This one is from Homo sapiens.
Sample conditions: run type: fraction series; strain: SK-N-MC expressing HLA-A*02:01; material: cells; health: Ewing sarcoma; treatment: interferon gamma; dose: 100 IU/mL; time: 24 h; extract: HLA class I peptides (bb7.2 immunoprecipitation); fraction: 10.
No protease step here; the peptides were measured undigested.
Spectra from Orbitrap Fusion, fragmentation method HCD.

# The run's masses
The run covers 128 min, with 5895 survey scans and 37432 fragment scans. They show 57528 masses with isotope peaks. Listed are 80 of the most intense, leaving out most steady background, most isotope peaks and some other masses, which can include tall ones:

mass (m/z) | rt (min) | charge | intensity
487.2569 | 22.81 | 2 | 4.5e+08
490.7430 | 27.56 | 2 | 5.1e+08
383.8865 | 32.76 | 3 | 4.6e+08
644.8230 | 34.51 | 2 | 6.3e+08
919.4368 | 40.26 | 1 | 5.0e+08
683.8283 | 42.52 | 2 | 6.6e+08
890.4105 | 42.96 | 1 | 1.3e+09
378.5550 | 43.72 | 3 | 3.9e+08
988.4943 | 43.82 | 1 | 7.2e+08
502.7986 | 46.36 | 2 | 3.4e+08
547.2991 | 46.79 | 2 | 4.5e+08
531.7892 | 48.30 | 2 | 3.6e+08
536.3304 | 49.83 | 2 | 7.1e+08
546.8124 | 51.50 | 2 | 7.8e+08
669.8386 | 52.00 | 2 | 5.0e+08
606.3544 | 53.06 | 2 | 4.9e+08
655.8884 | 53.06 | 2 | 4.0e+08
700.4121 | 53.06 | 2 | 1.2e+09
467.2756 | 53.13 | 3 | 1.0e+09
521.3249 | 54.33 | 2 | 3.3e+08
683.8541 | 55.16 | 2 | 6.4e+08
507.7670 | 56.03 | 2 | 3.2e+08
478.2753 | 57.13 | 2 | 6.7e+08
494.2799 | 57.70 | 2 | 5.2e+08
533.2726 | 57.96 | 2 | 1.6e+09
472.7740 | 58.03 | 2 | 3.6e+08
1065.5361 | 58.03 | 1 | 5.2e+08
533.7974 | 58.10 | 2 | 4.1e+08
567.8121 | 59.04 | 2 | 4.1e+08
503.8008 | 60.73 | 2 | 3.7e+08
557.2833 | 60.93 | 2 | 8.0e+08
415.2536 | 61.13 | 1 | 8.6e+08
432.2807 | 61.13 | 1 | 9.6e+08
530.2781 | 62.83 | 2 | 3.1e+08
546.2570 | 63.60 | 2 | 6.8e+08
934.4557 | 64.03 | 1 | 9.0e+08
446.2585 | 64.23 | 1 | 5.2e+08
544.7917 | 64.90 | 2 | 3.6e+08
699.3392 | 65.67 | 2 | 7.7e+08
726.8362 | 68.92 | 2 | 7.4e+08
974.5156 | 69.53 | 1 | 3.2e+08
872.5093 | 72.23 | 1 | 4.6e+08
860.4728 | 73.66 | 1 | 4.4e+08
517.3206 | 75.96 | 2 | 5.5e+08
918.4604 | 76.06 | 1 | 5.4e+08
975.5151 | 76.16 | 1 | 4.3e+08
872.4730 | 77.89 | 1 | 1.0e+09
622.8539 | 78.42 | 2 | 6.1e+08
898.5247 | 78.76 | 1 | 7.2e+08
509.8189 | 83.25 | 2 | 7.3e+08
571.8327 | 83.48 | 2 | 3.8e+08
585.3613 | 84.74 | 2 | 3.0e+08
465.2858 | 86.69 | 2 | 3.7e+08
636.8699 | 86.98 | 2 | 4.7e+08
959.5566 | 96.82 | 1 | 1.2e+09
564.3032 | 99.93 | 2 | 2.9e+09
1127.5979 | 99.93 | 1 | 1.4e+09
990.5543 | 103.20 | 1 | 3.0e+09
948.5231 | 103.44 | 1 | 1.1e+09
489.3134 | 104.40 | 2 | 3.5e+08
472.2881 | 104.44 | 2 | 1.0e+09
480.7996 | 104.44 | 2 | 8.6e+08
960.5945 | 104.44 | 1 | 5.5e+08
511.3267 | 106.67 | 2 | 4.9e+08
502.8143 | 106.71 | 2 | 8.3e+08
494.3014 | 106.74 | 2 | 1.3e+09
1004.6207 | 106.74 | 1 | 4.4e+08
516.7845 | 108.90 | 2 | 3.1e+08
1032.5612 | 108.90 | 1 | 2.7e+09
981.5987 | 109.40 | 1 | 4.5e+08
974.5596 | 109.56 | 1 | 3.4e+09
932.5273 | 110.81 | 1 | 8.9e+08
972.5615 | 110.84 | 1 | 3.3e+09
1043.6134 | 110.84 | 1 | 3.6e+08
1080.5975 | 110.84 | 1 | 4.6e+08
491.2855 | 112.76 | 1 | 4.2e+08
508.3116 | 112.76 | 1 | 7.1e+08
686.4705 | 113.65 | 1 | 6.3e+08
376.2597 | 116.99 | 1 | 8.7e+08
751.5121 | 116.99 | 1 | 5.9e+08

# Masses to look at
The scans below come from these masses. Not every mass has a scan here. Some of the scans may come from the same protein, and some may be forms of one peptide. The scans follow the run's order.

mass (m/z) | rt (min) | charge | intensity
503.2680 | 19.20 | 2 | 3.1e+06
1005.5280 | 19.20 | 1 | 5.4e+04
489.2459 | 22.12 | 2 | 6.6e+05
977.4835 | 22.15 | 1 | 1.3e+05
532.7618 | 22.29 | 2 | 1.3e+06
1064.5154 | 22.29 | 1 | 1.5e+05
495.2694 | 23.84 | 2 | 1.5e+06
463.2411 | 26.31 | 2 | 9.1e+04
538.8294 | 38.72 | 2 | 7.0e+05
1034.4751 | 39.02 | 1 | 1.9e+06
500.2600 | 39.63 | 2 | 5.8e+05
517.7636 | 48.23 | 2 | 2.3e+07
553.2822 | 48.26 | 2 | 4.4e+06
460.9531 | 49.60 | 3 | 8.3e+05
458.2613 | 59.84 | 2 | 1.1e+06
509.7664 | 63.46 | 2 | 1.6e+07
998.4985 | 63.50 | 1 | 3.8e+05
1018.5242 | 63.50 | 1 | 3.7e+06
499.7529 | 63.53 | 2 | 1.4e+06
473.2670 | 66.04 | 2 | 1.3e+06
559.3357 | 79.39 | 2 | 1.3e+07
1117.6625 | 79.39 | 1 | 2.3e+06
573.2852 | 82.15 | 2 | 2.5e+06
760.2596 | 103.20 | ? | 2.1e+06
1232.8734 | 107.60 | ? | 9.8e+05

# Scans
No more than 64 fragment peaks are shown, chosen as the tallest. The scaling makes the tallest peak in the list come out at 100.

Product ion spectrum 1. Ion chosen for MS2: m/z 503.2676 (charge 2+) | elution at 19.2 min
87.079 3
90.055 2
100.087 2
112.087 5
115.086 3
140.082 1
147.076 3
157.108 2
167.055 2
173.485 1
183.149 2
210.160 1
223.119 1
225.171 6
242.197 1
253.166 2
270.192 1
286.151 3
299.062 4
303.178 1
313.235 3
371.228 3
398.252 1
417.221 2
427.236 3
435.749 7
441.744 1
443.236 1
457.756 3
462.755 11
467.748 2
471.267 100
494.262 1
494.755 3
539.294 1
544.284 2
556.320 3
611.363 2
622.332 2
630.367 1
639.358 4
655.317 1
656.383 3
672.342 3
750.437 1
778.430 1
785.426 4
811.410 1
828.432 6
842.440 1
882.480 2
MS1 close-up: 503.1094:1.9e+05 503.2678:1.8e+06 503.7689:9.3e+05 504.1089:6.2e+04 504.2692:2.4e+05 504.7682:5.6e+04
Labelled peaks: 90.055: y1 | 147.076: y2 | 303.178: y3 | 270.192: b2 | 398.252: b3 | 556.320: b5 | 286.151: y3-NH3 | 443.236: y5-CH4SO | 544.284: y6-CH4SO | 672.342: y7-CH4SO | 785.426: y8-CH4SO | 253.166: b2-NH3 | 539.294: b5-NH3 | 639.358: b6-CH4SO | 242.197: a2 | 471.267: prec-CH4SO^2+ | 494.262: prec-H2O^2+ | 494.755: prec-NH3^2+ | 112.087: immonium R-NH3
Sequences that fit: {"RLQTGM(+15.99)RGA": "90%"}

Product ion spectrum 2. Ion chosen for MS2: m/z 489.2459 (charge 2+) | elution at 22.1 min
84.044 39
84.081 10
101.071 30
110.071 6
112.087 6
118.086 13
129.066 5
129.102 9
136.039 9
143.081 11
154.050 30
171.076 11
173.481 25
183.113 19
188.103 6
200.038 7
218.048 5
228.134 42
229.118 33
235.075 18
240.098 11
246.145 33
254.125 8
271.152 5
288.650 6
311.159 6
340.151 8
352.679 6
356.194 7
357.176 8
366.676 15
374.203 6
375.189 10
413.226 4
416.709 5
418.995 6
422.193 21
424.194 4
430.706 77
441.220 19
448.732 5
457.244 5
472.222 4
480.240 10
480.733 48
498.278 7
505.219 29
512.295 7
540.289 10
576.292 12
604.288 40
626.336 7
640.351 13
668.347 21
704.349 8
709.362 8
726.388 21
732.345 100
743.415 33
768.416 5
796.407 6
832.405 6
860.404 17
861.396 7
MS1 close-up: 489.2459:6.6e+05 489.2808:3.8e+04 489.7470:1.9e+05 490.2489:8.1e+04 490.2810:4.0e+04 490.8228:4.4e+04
Labelled peaks: 118.086: y1 | 246.145: y2 | 374.203: y3 | 743.415: y6 | 235.075: b2 | 505.219: b4 | 604.288: b5 | 732.345: b6 | 366.676: b6^2+ | 860.404: b7 | 430.706: b7^2+ | 228.134: y2-H2O | 229.118: y2-NH3 | 356.194: y3-H2O | 357.176: y3-NH3 | 726.388: y6-NH3 | 171.076: b2-CH4SO | 441.220: b4-CH4SO | 540.289: b5-CH4SO | 668.347: b6-CH4SO | 796.407: b7-CH4SO | 422.193: b7-NH3^2+ | 576.292: a5 | 704.349: a6 | 832.405: a7 | 457.244: prec-CH4SO^2+ | 480.240: prec-H2O^2+ | 480.733: prec-NH3^2+ | 271.152: int(NR) | 498.278: int(NRVQ) | 512.295: int(RVQQ) | 84.044: immonium Q-NH3 | 101.071: immonium Q | 112.087: immonium R-NH3
Sequences that fit: {"SM(+15.99)NRVQQV": "99%"}

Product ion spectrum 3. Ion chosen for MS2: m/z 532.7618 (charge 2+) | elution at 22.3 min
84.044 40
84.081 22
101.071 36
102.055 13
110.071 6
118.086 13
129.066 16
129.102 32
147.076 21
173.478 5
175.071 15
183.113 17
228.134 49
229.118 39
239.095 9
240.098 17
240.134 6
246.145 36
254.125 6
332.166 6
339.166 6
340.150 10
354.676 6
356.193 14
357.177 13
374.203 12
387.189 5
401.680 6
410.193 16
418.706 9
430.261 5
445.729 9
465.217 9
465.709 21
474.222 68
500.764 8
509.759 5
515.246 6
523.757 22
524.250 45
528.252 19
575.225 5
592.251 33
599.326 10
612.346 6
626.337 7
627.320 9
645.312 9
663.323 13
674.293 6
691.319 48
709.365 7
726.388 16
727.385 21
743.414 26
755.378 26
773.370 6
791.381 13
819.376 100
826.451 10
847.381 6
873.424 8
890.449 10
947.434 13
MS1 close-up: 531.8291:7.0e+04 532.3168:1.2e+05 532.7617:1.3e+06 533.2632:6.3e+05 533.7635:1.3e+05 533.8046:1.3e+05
Compared with scan 2, this peptide measures about 87.03 Da heavier. Shared peaks include that scan's y1, y2, y3 and y6. Moved by the same mass, divided by the ion's charge: scan 2's b4 to 592.251 (b5 here), b5 to 691.319 (b6 here), b6 to 819.376 (b7 here), b6^2+ to 410.193 (b7^2+ here), b7 to 947.434 (b8 here).
Labelled peaks: 118.086: y1 | 246.145: y2 | 374.203: y3 | 743.414: y6 | 890.449: y7 | 445.729: y7^2+ | 175.071: b2 | 592.251: b5 | 691.319: b6 | 819.376: b7 | 410.193: b7^2+ | 947.434: b8 | 474.222: b8^2+ | 228.134: y2-H2O | 229.118: y2-NH3 | 356.193: y3-H2O | 357.177: y3-NH3 | 612.346: y5-NH3 | 726.388: y6-NH3 | 826.451: y7-CH4SO | 873.424: y7-NH3 | 528.252: b5-CH4SO | 575.225: b5-NH3 | 627.320: b6-CH4SO | 674.293: b6-NH3 | 755.378: b7-CH4SO | 401.680: b7-NH3^2+ | 465.217: b8-H2O^2+ | 465.709: b8-NH3^2+ | 147.076: a2 | 663.323: a6 | 791.381: a7 | 500.764: prec-CH4SO^2+ | 523.757: prec-H2O^2+ | 524.250: prec-NH3^2+ | 84.044: immonium Q-NH3 | 101.071: immonium Q
Sequences that fit: {"SSM(+15.99)NRVQQV": "99%"}

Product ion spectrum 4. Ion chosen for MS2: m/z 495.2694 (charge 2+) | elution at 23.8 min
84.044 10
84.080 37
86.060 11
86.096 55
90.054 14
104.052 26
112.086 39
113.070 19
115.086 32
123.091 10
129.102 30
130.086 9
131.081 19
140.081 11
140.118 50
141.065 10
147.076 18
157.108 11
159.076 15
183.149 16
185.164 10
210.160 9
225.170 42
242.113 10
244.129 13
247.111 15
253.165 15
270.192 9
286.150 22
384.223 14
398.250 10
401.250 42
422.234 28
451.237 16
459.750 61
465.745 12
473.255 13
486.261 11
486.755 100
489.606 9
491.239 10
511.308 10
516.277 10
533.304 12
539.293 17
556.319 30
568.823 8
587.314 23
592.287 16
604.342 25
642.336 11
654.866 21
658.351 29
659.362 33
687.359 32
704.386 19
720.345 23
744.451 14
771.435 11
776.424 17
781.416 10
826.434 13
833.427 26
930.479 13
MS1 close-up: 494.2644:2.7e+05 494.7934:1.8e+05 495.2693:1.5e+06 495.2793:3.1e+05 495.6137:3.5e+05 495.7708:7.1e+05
Relative to scan 1, this peptide measures about 16.00 Da lighter. Shared peaks include that scan's b2, b3, b5, y1 and y2.
Labelled peaks: 90.054: y1 | 147.076: y2 | 491.239: y5 | 592.287: y6 | 720.345: y7 | 833.427: y8 | 270.192: b2 | 398.250: b3 | 556.319: b5 | 687.359: b6 | 422.234: b7^2+ | 286.150: y3-NH3 | 253.165: b2-NH3 | 539.293: b5-NH3 | 826.434: b7-NH3 | 659.362: a6 | 486.261: prec-H2O^2+ | 486.755: prec-NH3^2+ | 84.044: immonium Q-NH3 | 86.096: immonium L/I | 104.052: immonium M | 112.086: immonium R-NH3
Sequences that fit: {"RLQTGMRGA": "99%"}

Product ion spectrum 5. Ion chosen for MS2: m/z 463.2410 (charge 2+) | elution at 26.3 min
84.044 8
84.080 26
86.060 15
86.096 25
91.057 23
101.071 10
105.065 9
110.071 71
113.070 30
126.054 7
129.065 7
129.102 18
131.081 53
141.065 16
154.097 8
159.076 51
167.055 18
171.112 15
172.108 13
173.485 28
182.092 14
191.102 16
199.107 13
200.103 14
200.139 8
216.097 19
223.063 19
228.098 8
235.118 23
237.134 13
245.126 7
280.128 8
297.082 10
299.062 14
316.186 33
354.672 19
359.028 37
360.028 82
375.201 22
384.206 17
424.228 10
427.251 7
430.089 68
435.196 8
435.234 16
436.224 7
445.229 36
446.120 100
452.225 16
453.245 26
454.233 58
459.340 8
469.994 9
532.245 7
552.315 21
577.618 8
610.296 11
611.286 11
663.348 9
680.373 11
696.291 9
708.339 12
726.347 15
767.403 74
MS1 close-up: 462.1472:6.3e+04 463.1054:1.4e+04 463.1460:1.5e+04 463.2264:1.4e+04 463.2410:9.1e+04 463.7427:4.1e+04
Labelled peaks: 316.186: y3 | 453.245: y4 | 552.315: y5 | 680.373: y6 | 767.403: y7 | 384.206: y7^2+ | 159.076: b2 | 610.296: b6 | 435.234: y4-H2O | 663.348: y6-NH3 | 375.201: y7-H2O^2+ | 141.065: b2-H2O | 228.098: b3-H2O | 131.081: a2 | 454.233: prec-H2O^2+ | 452.225: int(SQVH) | 84.044: immonium Q-NH3 | 101.071: immonium Q | 110.071: immonium H
Sequences that fit: {"GTSQVHPTV": "99%"}

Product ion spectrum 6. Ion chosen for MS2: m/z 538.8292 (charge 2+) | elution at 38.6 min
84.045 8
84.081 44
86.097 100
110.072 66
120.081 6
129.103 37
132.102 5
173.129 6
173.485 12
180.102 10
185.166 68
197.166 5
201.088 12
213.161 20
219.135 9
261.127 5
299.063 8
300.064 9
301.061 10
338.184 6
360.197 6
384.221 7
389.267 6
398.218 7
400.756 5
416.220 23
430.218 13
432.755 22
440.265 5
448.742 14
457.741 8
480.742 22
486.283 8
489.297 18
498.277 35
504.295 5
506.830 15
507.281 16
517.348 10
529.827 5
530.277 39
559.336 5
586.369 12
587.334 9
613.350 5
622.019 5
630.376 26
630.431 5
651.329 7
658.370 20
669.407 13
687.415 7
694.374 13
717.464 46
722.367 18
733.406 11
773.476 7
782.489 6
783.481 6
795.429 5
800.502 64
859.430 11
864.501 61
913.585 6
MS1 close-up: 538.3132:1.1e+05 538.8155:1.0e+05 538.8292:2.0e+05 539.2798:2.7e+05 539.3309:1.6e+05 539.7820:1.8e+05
Labelled peaks: 132.102: y1 | 517.348: y4 | 630.431: y5 | 717.464: y6 | 864.501: y7 | 432.755: y7^2+ | 489.297: y8^2+ | 213.161: b2 | 360.197: b3 | 800.502: y7-CH4SO | 400.756: y7-CH4SO^2+ | 913.585: y8-CH4SO | 185.166: a2 | 506.830: prec-CH4SO^2+ | 529.827: prec-H2O^2+ | 84.081: immonium K-NH3 | 86.097: immonium L/I
Sequences that fit: {"VIM(+15.99)SIRTKL": "99%"}
Probable second peptide in the scan: RLFSM(+15.99)AHTV (2+), giving 219.135: y2 | 504.295: b4 | 651.329: b5 | 722.367: b6 | 859.430: b7

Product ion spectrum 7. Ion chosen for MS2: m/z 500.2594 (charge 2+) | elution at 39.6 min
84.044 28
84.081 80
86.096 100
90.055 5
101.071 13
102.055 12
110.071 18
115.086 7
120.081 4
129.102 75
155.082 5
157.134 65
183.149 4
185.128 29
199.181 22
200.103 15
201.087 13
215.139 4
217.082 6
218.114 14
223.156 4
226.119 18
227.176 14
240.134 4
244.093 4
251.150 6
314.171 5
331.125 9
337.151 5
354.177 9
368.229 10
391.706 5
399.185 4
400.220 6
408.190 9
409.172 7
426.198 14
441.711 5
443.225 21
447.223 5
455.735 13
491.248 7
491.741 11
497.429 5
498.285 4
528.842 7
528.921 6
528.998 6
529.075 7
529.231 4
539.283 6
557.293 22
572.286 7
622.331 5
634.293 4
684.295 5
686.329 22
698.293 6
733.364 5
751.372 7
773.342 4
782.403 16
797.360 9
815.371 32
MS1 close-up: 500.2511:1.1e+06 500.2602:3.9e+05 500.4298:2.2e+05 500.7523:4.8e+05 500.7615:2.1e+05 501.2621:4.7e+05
Labelled peaks: 90.055: y1 | 218.114: y2 | 443.225: y4 | 314.171: b3 | 557.293: b5 | 782.403: b7 | 391.706: b7^2+ | 455.735: b8^2+ | 200.103: y2-H2O | 201.087: y2-NH3 | 426.198: y4-NH3 | 539.283: b5-H2O | 447.223: b8-NH3^2+ | 491.741: prec-NH3^2+ | 84.044: immonium Q-NH3 | 84.081: immonium K-NH3 | 101.071: immonium Q
Sequences that fit: {"VDVKDPQQA": "40%", "LLSENPQQA": "30%"}

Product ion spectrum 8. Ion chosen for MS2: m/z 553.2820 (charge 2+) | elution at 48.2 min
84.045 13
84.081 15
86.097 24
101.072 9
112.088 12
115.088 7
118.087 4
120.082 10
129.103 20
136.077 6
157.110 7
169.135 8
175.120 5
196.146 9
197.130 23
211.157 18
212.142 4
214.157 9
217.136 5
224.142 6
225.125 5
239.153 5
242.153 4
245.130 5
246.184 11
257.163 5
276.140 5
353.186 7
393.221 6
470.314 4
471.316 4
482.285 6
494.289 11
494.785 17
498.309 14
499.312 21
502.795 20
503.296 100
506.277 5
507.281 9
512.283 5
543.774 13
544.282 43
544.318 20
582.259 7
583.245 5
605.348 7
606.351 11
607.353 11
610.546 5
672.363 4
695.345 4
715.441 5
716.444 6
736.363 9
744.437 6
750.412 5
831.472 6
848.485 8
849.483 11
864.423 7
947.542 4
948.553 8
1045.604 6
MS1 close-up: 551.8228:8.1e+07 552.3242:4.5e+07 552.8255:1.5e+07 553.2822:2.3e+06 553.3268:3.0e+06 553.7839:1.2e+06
Labelled peaks: 118.087: y1 | 246.184: y2 | 393.221: y3 | 736.363: y6 | 864.423: y7 | 242.153: b2 | 672.363: y6-CH4SO | 224.142: b2-H2O | 225.125: b2-NH3 | 353.186: b3-NH3 | 582.259: b5-H2O | 583.245: b5-NH3 | 695.345: b6-H2O | 101.072: a1 | 214.157: a2 | 544.282: prec-H2O^2+ | 84.045: immonium Q-NH3 | 84.081: immonium K-NH3 | 86.097: immonium L/I
Sequences that fit: {"QLQDDLM(+15.99)KV": "99%"}

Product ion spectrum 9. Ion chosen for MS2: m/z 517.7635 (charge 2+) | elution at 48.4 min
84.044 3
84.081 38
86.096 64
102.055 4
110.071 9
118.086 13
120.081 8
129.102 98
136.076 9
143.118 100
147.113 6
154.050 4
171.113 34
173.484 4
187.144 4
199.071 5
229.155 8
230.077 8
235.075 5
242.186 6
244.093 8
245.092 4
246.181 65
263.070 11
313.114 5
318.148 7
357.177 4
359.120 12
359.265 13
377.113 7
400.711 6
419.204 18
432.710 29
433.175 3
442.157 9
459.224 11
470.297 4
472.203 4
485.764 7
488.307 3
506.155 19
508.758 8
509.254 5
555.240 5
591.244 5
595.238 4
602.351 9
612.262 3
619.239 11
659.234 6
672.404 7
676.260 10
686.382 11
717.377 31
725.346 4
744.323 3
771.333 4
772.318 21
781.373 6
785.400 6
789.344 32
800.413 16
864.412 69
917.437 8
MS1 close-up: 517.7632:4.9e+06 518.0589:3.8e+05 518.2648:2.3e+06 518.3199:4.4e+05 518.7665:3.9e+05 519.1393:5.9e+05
Labelled peaks: 118.086: y1 | 246.181: y2 | 359.265: y3 | 488.307: y4 | 602.351: y5 | 717.377: y6 | 864.412: y7 | 432.710: y7^2+ | 171.113: b2 | 318.148: b3 | 433.175: b4 | 676.260: b6 | 789.344: b7 | 917.437: b8 | 459.224: b8^2+ | 229.155: y2-NH3 | 470.297: y4-H2O | 800.413: y7-CH4SO | 400.711: y7-CH4SO^2+ | 612.262: b6-CH4SO | 659.234: b6-NH3 | 725.346: b7-CH4SO | 771.333: b7-H2O | 772.318: b7-NH3 | 143.118: a2 | 485.764: prec-CH4SO^2+ | 508.758: prec-H2O^2+ | 509.254: prec-NH3^2+ | 230.077: int(DN) | 235.075: int(M(+15.99)D-CO) | 242.186: int(IK) | 244.093: int(NE) | 263.070: int(M(+15.99)D) | 357.177: int(NEI) | 359.120: int(DNE) | 377.113: int(M(+15.99)DN) | 472.203: int(DNEI) | 506.155: int(M(+15.99)DNE) | 84.044: immonium E-H2O | 84.081: immonium K-NH3 | 86.096: immonium L/I | 102.055: immonium E
Sequences that fit: {"GLM(+15.99)DNEIKV": "99%"}

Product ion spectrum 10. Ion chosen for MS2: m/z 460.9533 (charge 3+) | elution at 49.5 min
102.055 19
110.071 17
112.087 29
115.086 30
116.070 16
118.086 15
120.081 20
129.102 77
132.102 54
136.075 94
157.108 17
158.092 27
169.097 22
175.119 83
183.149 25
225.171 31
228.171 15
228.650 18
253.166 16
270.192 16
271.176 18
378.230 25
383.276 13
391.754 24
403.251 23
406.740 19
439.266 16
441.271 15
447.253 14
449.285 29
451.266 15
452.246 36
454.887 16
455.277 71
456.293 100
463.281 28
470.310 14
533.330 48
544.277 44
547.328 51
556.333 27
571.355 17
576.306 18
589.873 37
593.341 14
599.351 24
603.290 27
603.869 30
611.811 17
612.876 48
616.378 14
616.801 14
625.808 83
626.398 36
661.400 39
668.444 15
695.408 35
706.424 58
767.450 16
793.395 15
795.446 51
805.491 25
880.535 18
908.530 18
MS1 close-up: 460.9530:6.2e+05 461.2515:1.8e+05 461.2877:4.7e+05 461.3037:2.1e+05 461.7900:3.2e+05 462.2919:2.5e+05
Labelled peaks: 175.119: y1 | 456.293: y4 | 228.650: y4^2+ | 626.398: y6 | 391.754: y7^2+ | 556.333: y10^2+ | 612.876: y11^2+ | 270.192: b2 | 383.276: b3 | 470.310: b4 | 599.351: b5 | 378.230: b6^2+ | 406.740: b7^2+ | 463.281: b8^2+ | 547.328: b10^2+ | 603.869: b11^2+ | 157.108: y1-H2O | 158.092: y1-NH3 | 271.176: y2-NH3 | 439.266: y4-NH3 | 253.166: b2-NH3 | 795.446: b7-NH3 | 908.530: b8-NH3 | 571.355: a5 | 455.277: prec-NH3^3+ | 102.055: immonium E | 112.087: immonium R-NH3
Sequences that fit: {"RLISERGLPALR": "99%"}
Probable second peptide in the scan: KVPPNGLVV (2+), giving 118.086: y1 | 228.171: b2 | 593.341: b6 | 695.408: y7 | 706.424: b7 | 805.491: b8

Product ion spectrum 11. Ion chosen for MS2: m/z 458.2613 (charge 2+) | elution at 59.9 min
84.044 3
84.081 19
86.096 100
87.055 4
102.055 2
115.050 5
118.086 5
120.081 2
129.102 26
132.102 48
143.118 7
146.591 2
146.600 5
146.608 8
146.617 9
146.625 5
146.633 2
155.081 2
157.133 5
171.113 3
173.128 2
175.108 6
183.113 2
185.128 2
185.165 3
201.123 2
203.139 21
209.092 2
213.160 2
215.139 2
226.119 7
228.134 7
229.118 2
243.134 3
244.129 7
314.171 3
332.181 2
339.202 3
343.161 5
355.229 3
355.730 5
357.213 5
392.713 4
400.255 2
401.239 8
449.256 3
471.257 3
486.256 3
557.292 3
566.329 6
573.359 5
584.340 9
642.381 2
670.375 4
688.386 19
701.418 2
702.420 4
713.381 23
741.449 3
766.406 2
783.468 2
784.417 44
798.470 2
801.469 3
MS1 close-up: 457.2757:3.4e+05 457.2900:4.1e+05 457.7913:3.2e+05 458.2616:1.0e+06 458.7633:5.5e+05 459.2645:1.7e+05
Labelled peaks: 132.102: y1 | 203.139: y2 | 332.181: y3 | 573.359: y5 | 688.386: y6 | 801.469: y7 | 401.239: y7^2+ | 115.050: b2 | 228.134: b3 | 343.161: b4 | 471.257: b5 | 584.340: b6 | 713.381: b7 | 784.417: b8 | 392.713: b8^2+ | 185.128: y2-H2O | 314.171: y3-H2O | 670.375: y6-H2O | 566.329: b6-H2O | 766.406: b8-H2O | 87.055: a2 | 449.256: prec-H2O^2+ | 143.118: int(GL-CO) | 171.113: int(GL) | 201.123: int(LD-CO) | 215.139: int(IE-CO) | 229.118: int(LD) | 243.134: int(IE) | 244.129: int(DK) | 357.213: int(LDK) | 486.256: int(DKIE) | 84.044: immonium E-H2O | 84.081: immonium K-NH3 | 86.096: immonium L/I | 102.055: immonium E
Sequences that fit: {"GGLDKIEAL": "99%"}

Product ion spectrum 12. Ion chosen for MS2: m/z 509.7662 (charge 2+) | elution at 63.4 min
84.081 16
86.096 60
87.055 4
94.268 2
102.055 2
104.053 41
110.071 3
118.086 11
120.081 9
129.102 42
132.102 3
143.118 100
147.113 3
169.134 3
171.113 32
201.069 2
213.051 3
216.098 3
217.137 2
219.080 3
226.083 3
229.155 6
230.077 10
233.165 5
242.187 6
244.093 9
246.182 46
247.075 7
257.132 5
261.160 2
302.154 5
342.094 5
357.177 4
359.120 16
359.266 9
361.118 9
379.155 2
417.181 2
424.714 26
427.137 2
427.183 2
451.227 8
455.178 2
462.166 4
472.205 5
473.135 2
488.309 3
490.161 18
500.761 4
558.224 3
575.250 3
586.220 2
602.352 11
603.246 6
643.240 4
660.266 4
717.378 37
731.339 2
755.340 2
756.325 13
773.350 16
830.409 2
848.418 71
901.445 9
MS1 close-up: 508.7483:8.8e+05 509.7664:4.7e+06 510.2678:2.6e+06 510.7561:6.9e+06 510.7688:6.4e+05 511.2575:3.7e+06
Compared with scan 9, this peptide measures about 15.99 Da lighter. Shared peaks include that scan's b2, y1, y2, y3, y4, y5 and y6. Moved by the same mass: scan 9's b3 to 302.154, b4 to 417.181, b6 to 660.266, b7 to 773.350, b8 to 901.445.
Labelled peaks: 118.086: y1 | 246.182: y2 | 359.266: y3 | 488.309: y4 | 602.352: y5 | 717.378: y6 | 848.418: y7 | 424.714: y7^2+ | 171.113: b2 | 302.154: b3 | 417.181: b4 | 660.266: b6 | 773.350: b7 | 901.445: b8 | 451.227: b8^2+ | 229.155: y2-NH3 | 830.409: y7-H2O | 643.240: b6-NH3 | 755.340: b7-H2O | 756.325: b7-NH3 | 143.118: a2 | 500.761: prec-H2O^2+ | 216.098: int(NE-CO) | 219.080: int(MD-CO) | 226.083: int(NE-H2O) | 230.077: int(DN) | 242.187: int(IK) | 244.093: int(NE) | 247.075: int(MD) | 357.177: int(NEI) | 359.120: int(DNE) | 361.118: int(MDN) | 472.205: int(DNEI) | 490.161: int(MDNE) | 84.081: immonium K-NH3 | 86.096: immonium L/I | 87.055: immonium N | 102.055: immonium E | 104.053: immonium M
Sequences that fit: {"GLMDNEIKV": "99%"}

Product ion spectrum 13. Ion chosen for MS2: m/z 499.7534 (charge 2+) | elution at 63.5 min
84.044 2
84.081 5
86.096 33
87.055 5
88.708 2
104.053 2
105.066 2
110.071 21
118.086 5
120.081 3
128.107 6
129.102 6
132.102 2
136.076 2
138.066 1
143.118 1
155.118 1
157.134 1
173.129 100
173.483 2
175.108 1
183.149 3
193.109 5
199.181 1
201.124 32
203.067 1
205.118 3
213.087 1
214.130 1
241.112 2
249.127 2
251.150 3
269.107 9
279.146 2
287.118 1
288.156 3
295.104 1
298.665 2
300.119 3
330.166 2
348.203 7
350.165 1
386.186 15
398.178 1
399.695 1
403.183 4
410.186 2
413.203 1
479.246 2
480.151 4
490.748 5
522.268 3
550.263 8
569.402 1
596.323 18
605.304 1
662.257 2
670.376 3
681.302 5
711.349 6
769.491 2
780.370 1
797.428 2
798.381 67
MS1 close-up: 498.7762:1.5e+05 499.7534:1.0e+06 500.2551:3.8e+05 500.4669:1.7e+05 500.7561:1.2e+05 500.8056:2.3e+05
Labelled peaks: 118.086: y1 | 249.127: y2 | 386.186: y3 | 596.323: y5 | 298.665: y5^2+ | 711.349: y6 | 798.381: y7 | 399.695: y7^2+ | 201.124: b2 | 288.156: b3 | 403.183: b4 | 780.370: y7-H2O | 173.129: a2 | 490.748: prec-H2O^2+ | 203.067: int(SD) | 213.087: int(DP) | 241.112: int(HM-CO) | 251.150: int(IH) | 269.107: int(HM) | 300.119: int(SDP) | 348.203: int(PIH) | 413.203: int(ISDP) | 479.246: int(PIHM) | 86.096: immonium L/I | 104.053: immonium M | 110.071: immonium H
Sequences that fit: {"SISDPIHMV": "99%"}

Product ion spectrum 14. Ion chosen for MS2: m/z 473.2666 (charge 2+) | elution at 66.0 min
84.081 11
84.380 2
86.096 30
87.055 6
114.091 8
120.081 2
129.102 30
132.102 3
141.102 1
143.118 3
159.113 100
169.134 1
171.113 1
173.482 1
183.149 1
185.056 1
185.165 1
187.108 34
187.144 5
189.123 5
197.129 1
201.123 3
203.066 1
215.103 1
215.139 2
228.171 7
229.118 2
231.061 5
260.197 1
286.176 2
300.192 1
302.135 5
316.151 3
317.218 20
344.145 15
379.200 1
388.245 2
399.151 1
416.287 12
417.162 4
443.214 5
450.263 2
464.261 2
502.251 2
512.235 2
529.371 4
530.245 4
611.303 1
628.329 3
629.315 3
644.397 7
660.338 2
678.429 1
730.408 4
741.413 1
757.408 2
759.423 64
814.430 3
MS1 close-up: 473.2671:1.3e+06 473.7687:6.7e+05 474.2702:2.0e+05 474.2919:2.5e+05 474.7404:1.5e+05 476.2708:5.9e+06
Labelled peaks: 132.102: y1 | 189.123: y2 | 317.218: y3 | 416.287: y4 | 529.371: y5 | 644.397: y6 | 759.423: y7 | 187.108: b2 | 302.135: b3 | 417.162: b4 | 530.245: b5 | 629.315: b6 | 757.408: b7 | 814.430: b8 | 114.091: y1-H2O | 171.113: y2-H2O | 300.192: y3-NH3 | 741.413: y7-H2O | 399.151: b4-H2O | 512.235: b5-H2O | 611.303: b6-H2O | 159.113: a2 | 502.251: a5 | 464.261: prec-H2O^2+ | 201.123: int(DI-CO) | 203.066: int(DD-CO) | 215.103: int(VD) | 228.171: int(VK) | 229.118: int(DI) | 231.061: int(DD) | 344.145: int(DDI) | 443.214: int(VDDI) | 84.081: immonium K-NH3 | 86.096: immonium L/I
Sequences that fit: {"SVDDIVKGI": "99%"}

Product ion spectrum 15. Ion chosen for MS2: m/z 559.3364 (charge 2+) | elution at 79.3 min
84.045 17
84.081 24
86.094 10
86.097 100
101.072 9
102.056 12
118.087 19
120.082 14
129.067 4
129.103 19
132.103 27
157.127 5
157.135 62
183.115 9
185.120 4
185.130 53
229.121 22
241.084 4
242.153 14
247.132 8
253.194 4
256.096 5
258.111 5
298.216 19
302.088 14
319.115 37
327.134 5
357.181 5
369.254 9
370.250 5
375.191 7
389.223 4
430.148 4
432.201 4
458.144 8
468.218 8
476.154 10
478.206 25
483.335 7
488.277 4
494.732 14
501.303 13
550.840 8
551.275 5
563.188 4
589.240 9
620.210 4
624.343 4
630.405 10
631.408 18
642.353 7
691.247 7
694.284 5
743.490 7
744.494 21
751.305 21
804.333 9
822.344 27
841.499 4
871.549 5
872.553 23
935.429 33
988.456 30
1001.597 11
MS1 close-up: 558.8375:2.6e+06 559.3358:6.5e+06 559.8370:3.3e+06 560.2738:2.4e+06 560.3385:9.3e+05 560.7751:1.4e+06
Labelled peaks: 118.087: y1 | 247.132: y2 | 375.191: y3 | 488.277: y4 | 370.250: b3 | 483.335: b4 | 630.405: b5 | 743.490: b6 | 871.549: b7 | 229.121: y2-H2O | 357.181: y3-H2O | 389.223: int(QLF) | 84.045: immonium E-H2O | 84.081: immonium K-NH3 | 86.097: immonium L/I | 101.072: immonium Q | 102.056: immonium E | 120.082: immonium F
Sequences that fit: {"KLQLFIQEV": "99%"}

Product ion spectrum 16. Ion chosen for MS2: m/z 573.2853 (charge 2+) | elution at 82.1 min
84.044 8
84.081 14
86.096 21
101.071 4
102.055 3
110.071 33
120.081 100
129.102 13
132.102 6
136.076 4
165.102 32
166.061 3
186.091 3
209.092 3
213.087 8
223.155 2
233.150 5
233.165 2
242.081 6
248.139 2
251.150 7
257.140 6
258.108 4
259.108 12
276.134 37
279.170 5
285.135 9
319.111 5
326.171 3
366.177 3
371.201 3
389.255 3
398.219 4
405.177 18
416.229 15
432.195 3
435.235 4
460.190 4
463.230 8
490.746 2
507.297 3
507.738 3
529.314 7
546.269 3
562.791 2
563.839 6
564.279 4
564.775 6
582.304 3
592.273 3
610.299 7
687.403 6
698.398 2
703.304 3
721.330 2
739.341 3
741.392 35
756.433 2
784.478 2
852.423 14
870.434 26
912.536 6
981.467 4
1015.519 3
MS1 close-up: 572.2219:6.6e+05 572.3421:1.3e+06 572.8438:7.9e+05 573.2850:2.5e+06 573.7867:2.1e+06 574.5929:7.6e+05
Labelled peaks: 132.102: y1 | 279.170: y2 | 416.229: y3 | 529.314: y4 | 741.392: y6 | 371.201: y6^2+ | 870.434: y7 | 276.134: b2 | 405.177: b3 | 507.738: b8^2+ | 398.219: y3-H2O | 852.423: y7-H2O | 981.467: y8-NH3 | 490.746: y8-H2O^2+ | 259.108: b2-NH3 | 248.139: a2 | 564.279: prec-H2O^2+ | 564.775: prec-NH3^2+ | 213.087: int(PD) | 223.155: int(IH-CO) | 251.150: int(IH) | 257.140: int(HF-CO) | 258.108: int(QE) | 285.135: int(HF) | 326.171: int(PDI) | 366.177: int(DIH) | 463.230: int(PDIH) | 610.299: int(PDIHF) | 84.044: immonium E-H2O | 86.096: immonium L/I | 101.071: immonium Q | 102.055: immonium E | 110.071: immonium H | 120.081: immonium F
Sequences that fit: {"FQEPDIHFL": "99%"}

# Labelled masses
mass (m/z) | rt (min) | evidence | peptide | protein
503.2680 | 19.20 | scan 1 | RLQTGM(+15.99)RGA | RPL10L (or a close relative)
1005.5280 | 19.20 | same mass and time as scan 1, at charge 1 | RLQTGM(+15.99)RGA | RPL10L (or a close relative)
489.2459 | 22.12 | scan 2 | SM(+15.99)NRVQQV | UBR7
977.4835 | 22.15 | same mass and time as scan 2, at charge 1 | SM(+15.99)NRVQQV | UBR7
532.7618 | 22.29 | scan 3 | SSM(+15.99)NRVQQV | UBR7
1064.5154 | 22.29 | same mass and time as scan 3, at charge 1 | SSM(+15.99)NRVQQV | UBR7
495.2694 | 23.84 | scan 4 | RLQTGMRGA | RPL10L (or a close relative)
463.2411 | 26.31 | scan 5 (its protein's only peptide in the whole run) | GTSQVHPTV | UBQLN4 (rests on one peptide)
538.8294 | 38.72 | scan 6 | VIM(+15.99)SIRTKL | RPL10L (or a close relative)
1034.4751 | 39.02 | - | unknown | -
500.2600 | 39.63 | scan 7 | VDVKDPQQA (only a guess) | -
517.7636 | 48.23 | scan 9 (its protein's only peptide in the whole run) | GLM(+15.99)DNEIKV | TNFRSF10B (rests on one peptide)
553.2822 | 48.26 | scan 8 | QLQDDLM(+15.99)KV | SRGAP2 (or a close relative)
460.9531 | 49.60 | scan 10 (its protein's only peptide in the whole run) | RLISERGLPALR | TIPIN (rests on one peptide)
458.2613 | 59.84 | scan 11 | GGLDKIEAL | KPNA2
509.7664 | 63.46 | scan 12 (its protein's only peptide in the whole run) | GLMDNEIKV | TNFRSF10B (rests on one peptide)
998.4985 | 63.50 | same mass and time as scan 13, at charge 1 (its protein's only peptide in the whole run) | SISDPIHMV | CEP76 (rests on one peptide)
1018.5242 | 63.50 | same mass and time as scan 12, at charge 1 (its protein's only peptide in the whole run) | GLMDNEIKV | TNFRSF10B (rests on one peptide)
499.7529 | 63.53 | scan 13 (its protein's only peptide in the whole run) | SISDPIHMV | CEP76 (rests on one peptide)
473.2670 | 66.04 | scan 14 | SVDDIVKGI | KPNA2
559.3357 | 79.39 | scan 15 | KLQLFIQEV | COG7
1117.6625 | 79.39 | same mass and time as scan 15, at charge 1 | KLQLFIQEV | COG7
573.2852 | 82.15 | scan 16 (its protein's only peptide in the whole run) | FQEPDIHFL | INPP5E (rests on one peptide)
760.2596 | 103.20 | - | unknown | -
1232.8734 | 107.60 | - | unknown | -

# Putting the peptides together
- Scans 1, 4 and 6: 2 peptides of Ribosomal protein uL16-like (RPL10L, Q96L21). These scans cover residues 110-118 and 134-142 of its 214 residues. Each could also come from a close relative.
- Scans 2 and 3: 2 peptides of Putative E3 ubiquitin-protein ligase UBR7 (UBR7, Q8N806). These scans cover residues 362-370 of its 425 residues.
- Scans 11 and 14: 2 peptides of Importin subunit alpha-1 (KPNA2, P52292). These scans cover residues 77-85 and 468-476 of its 529 residues.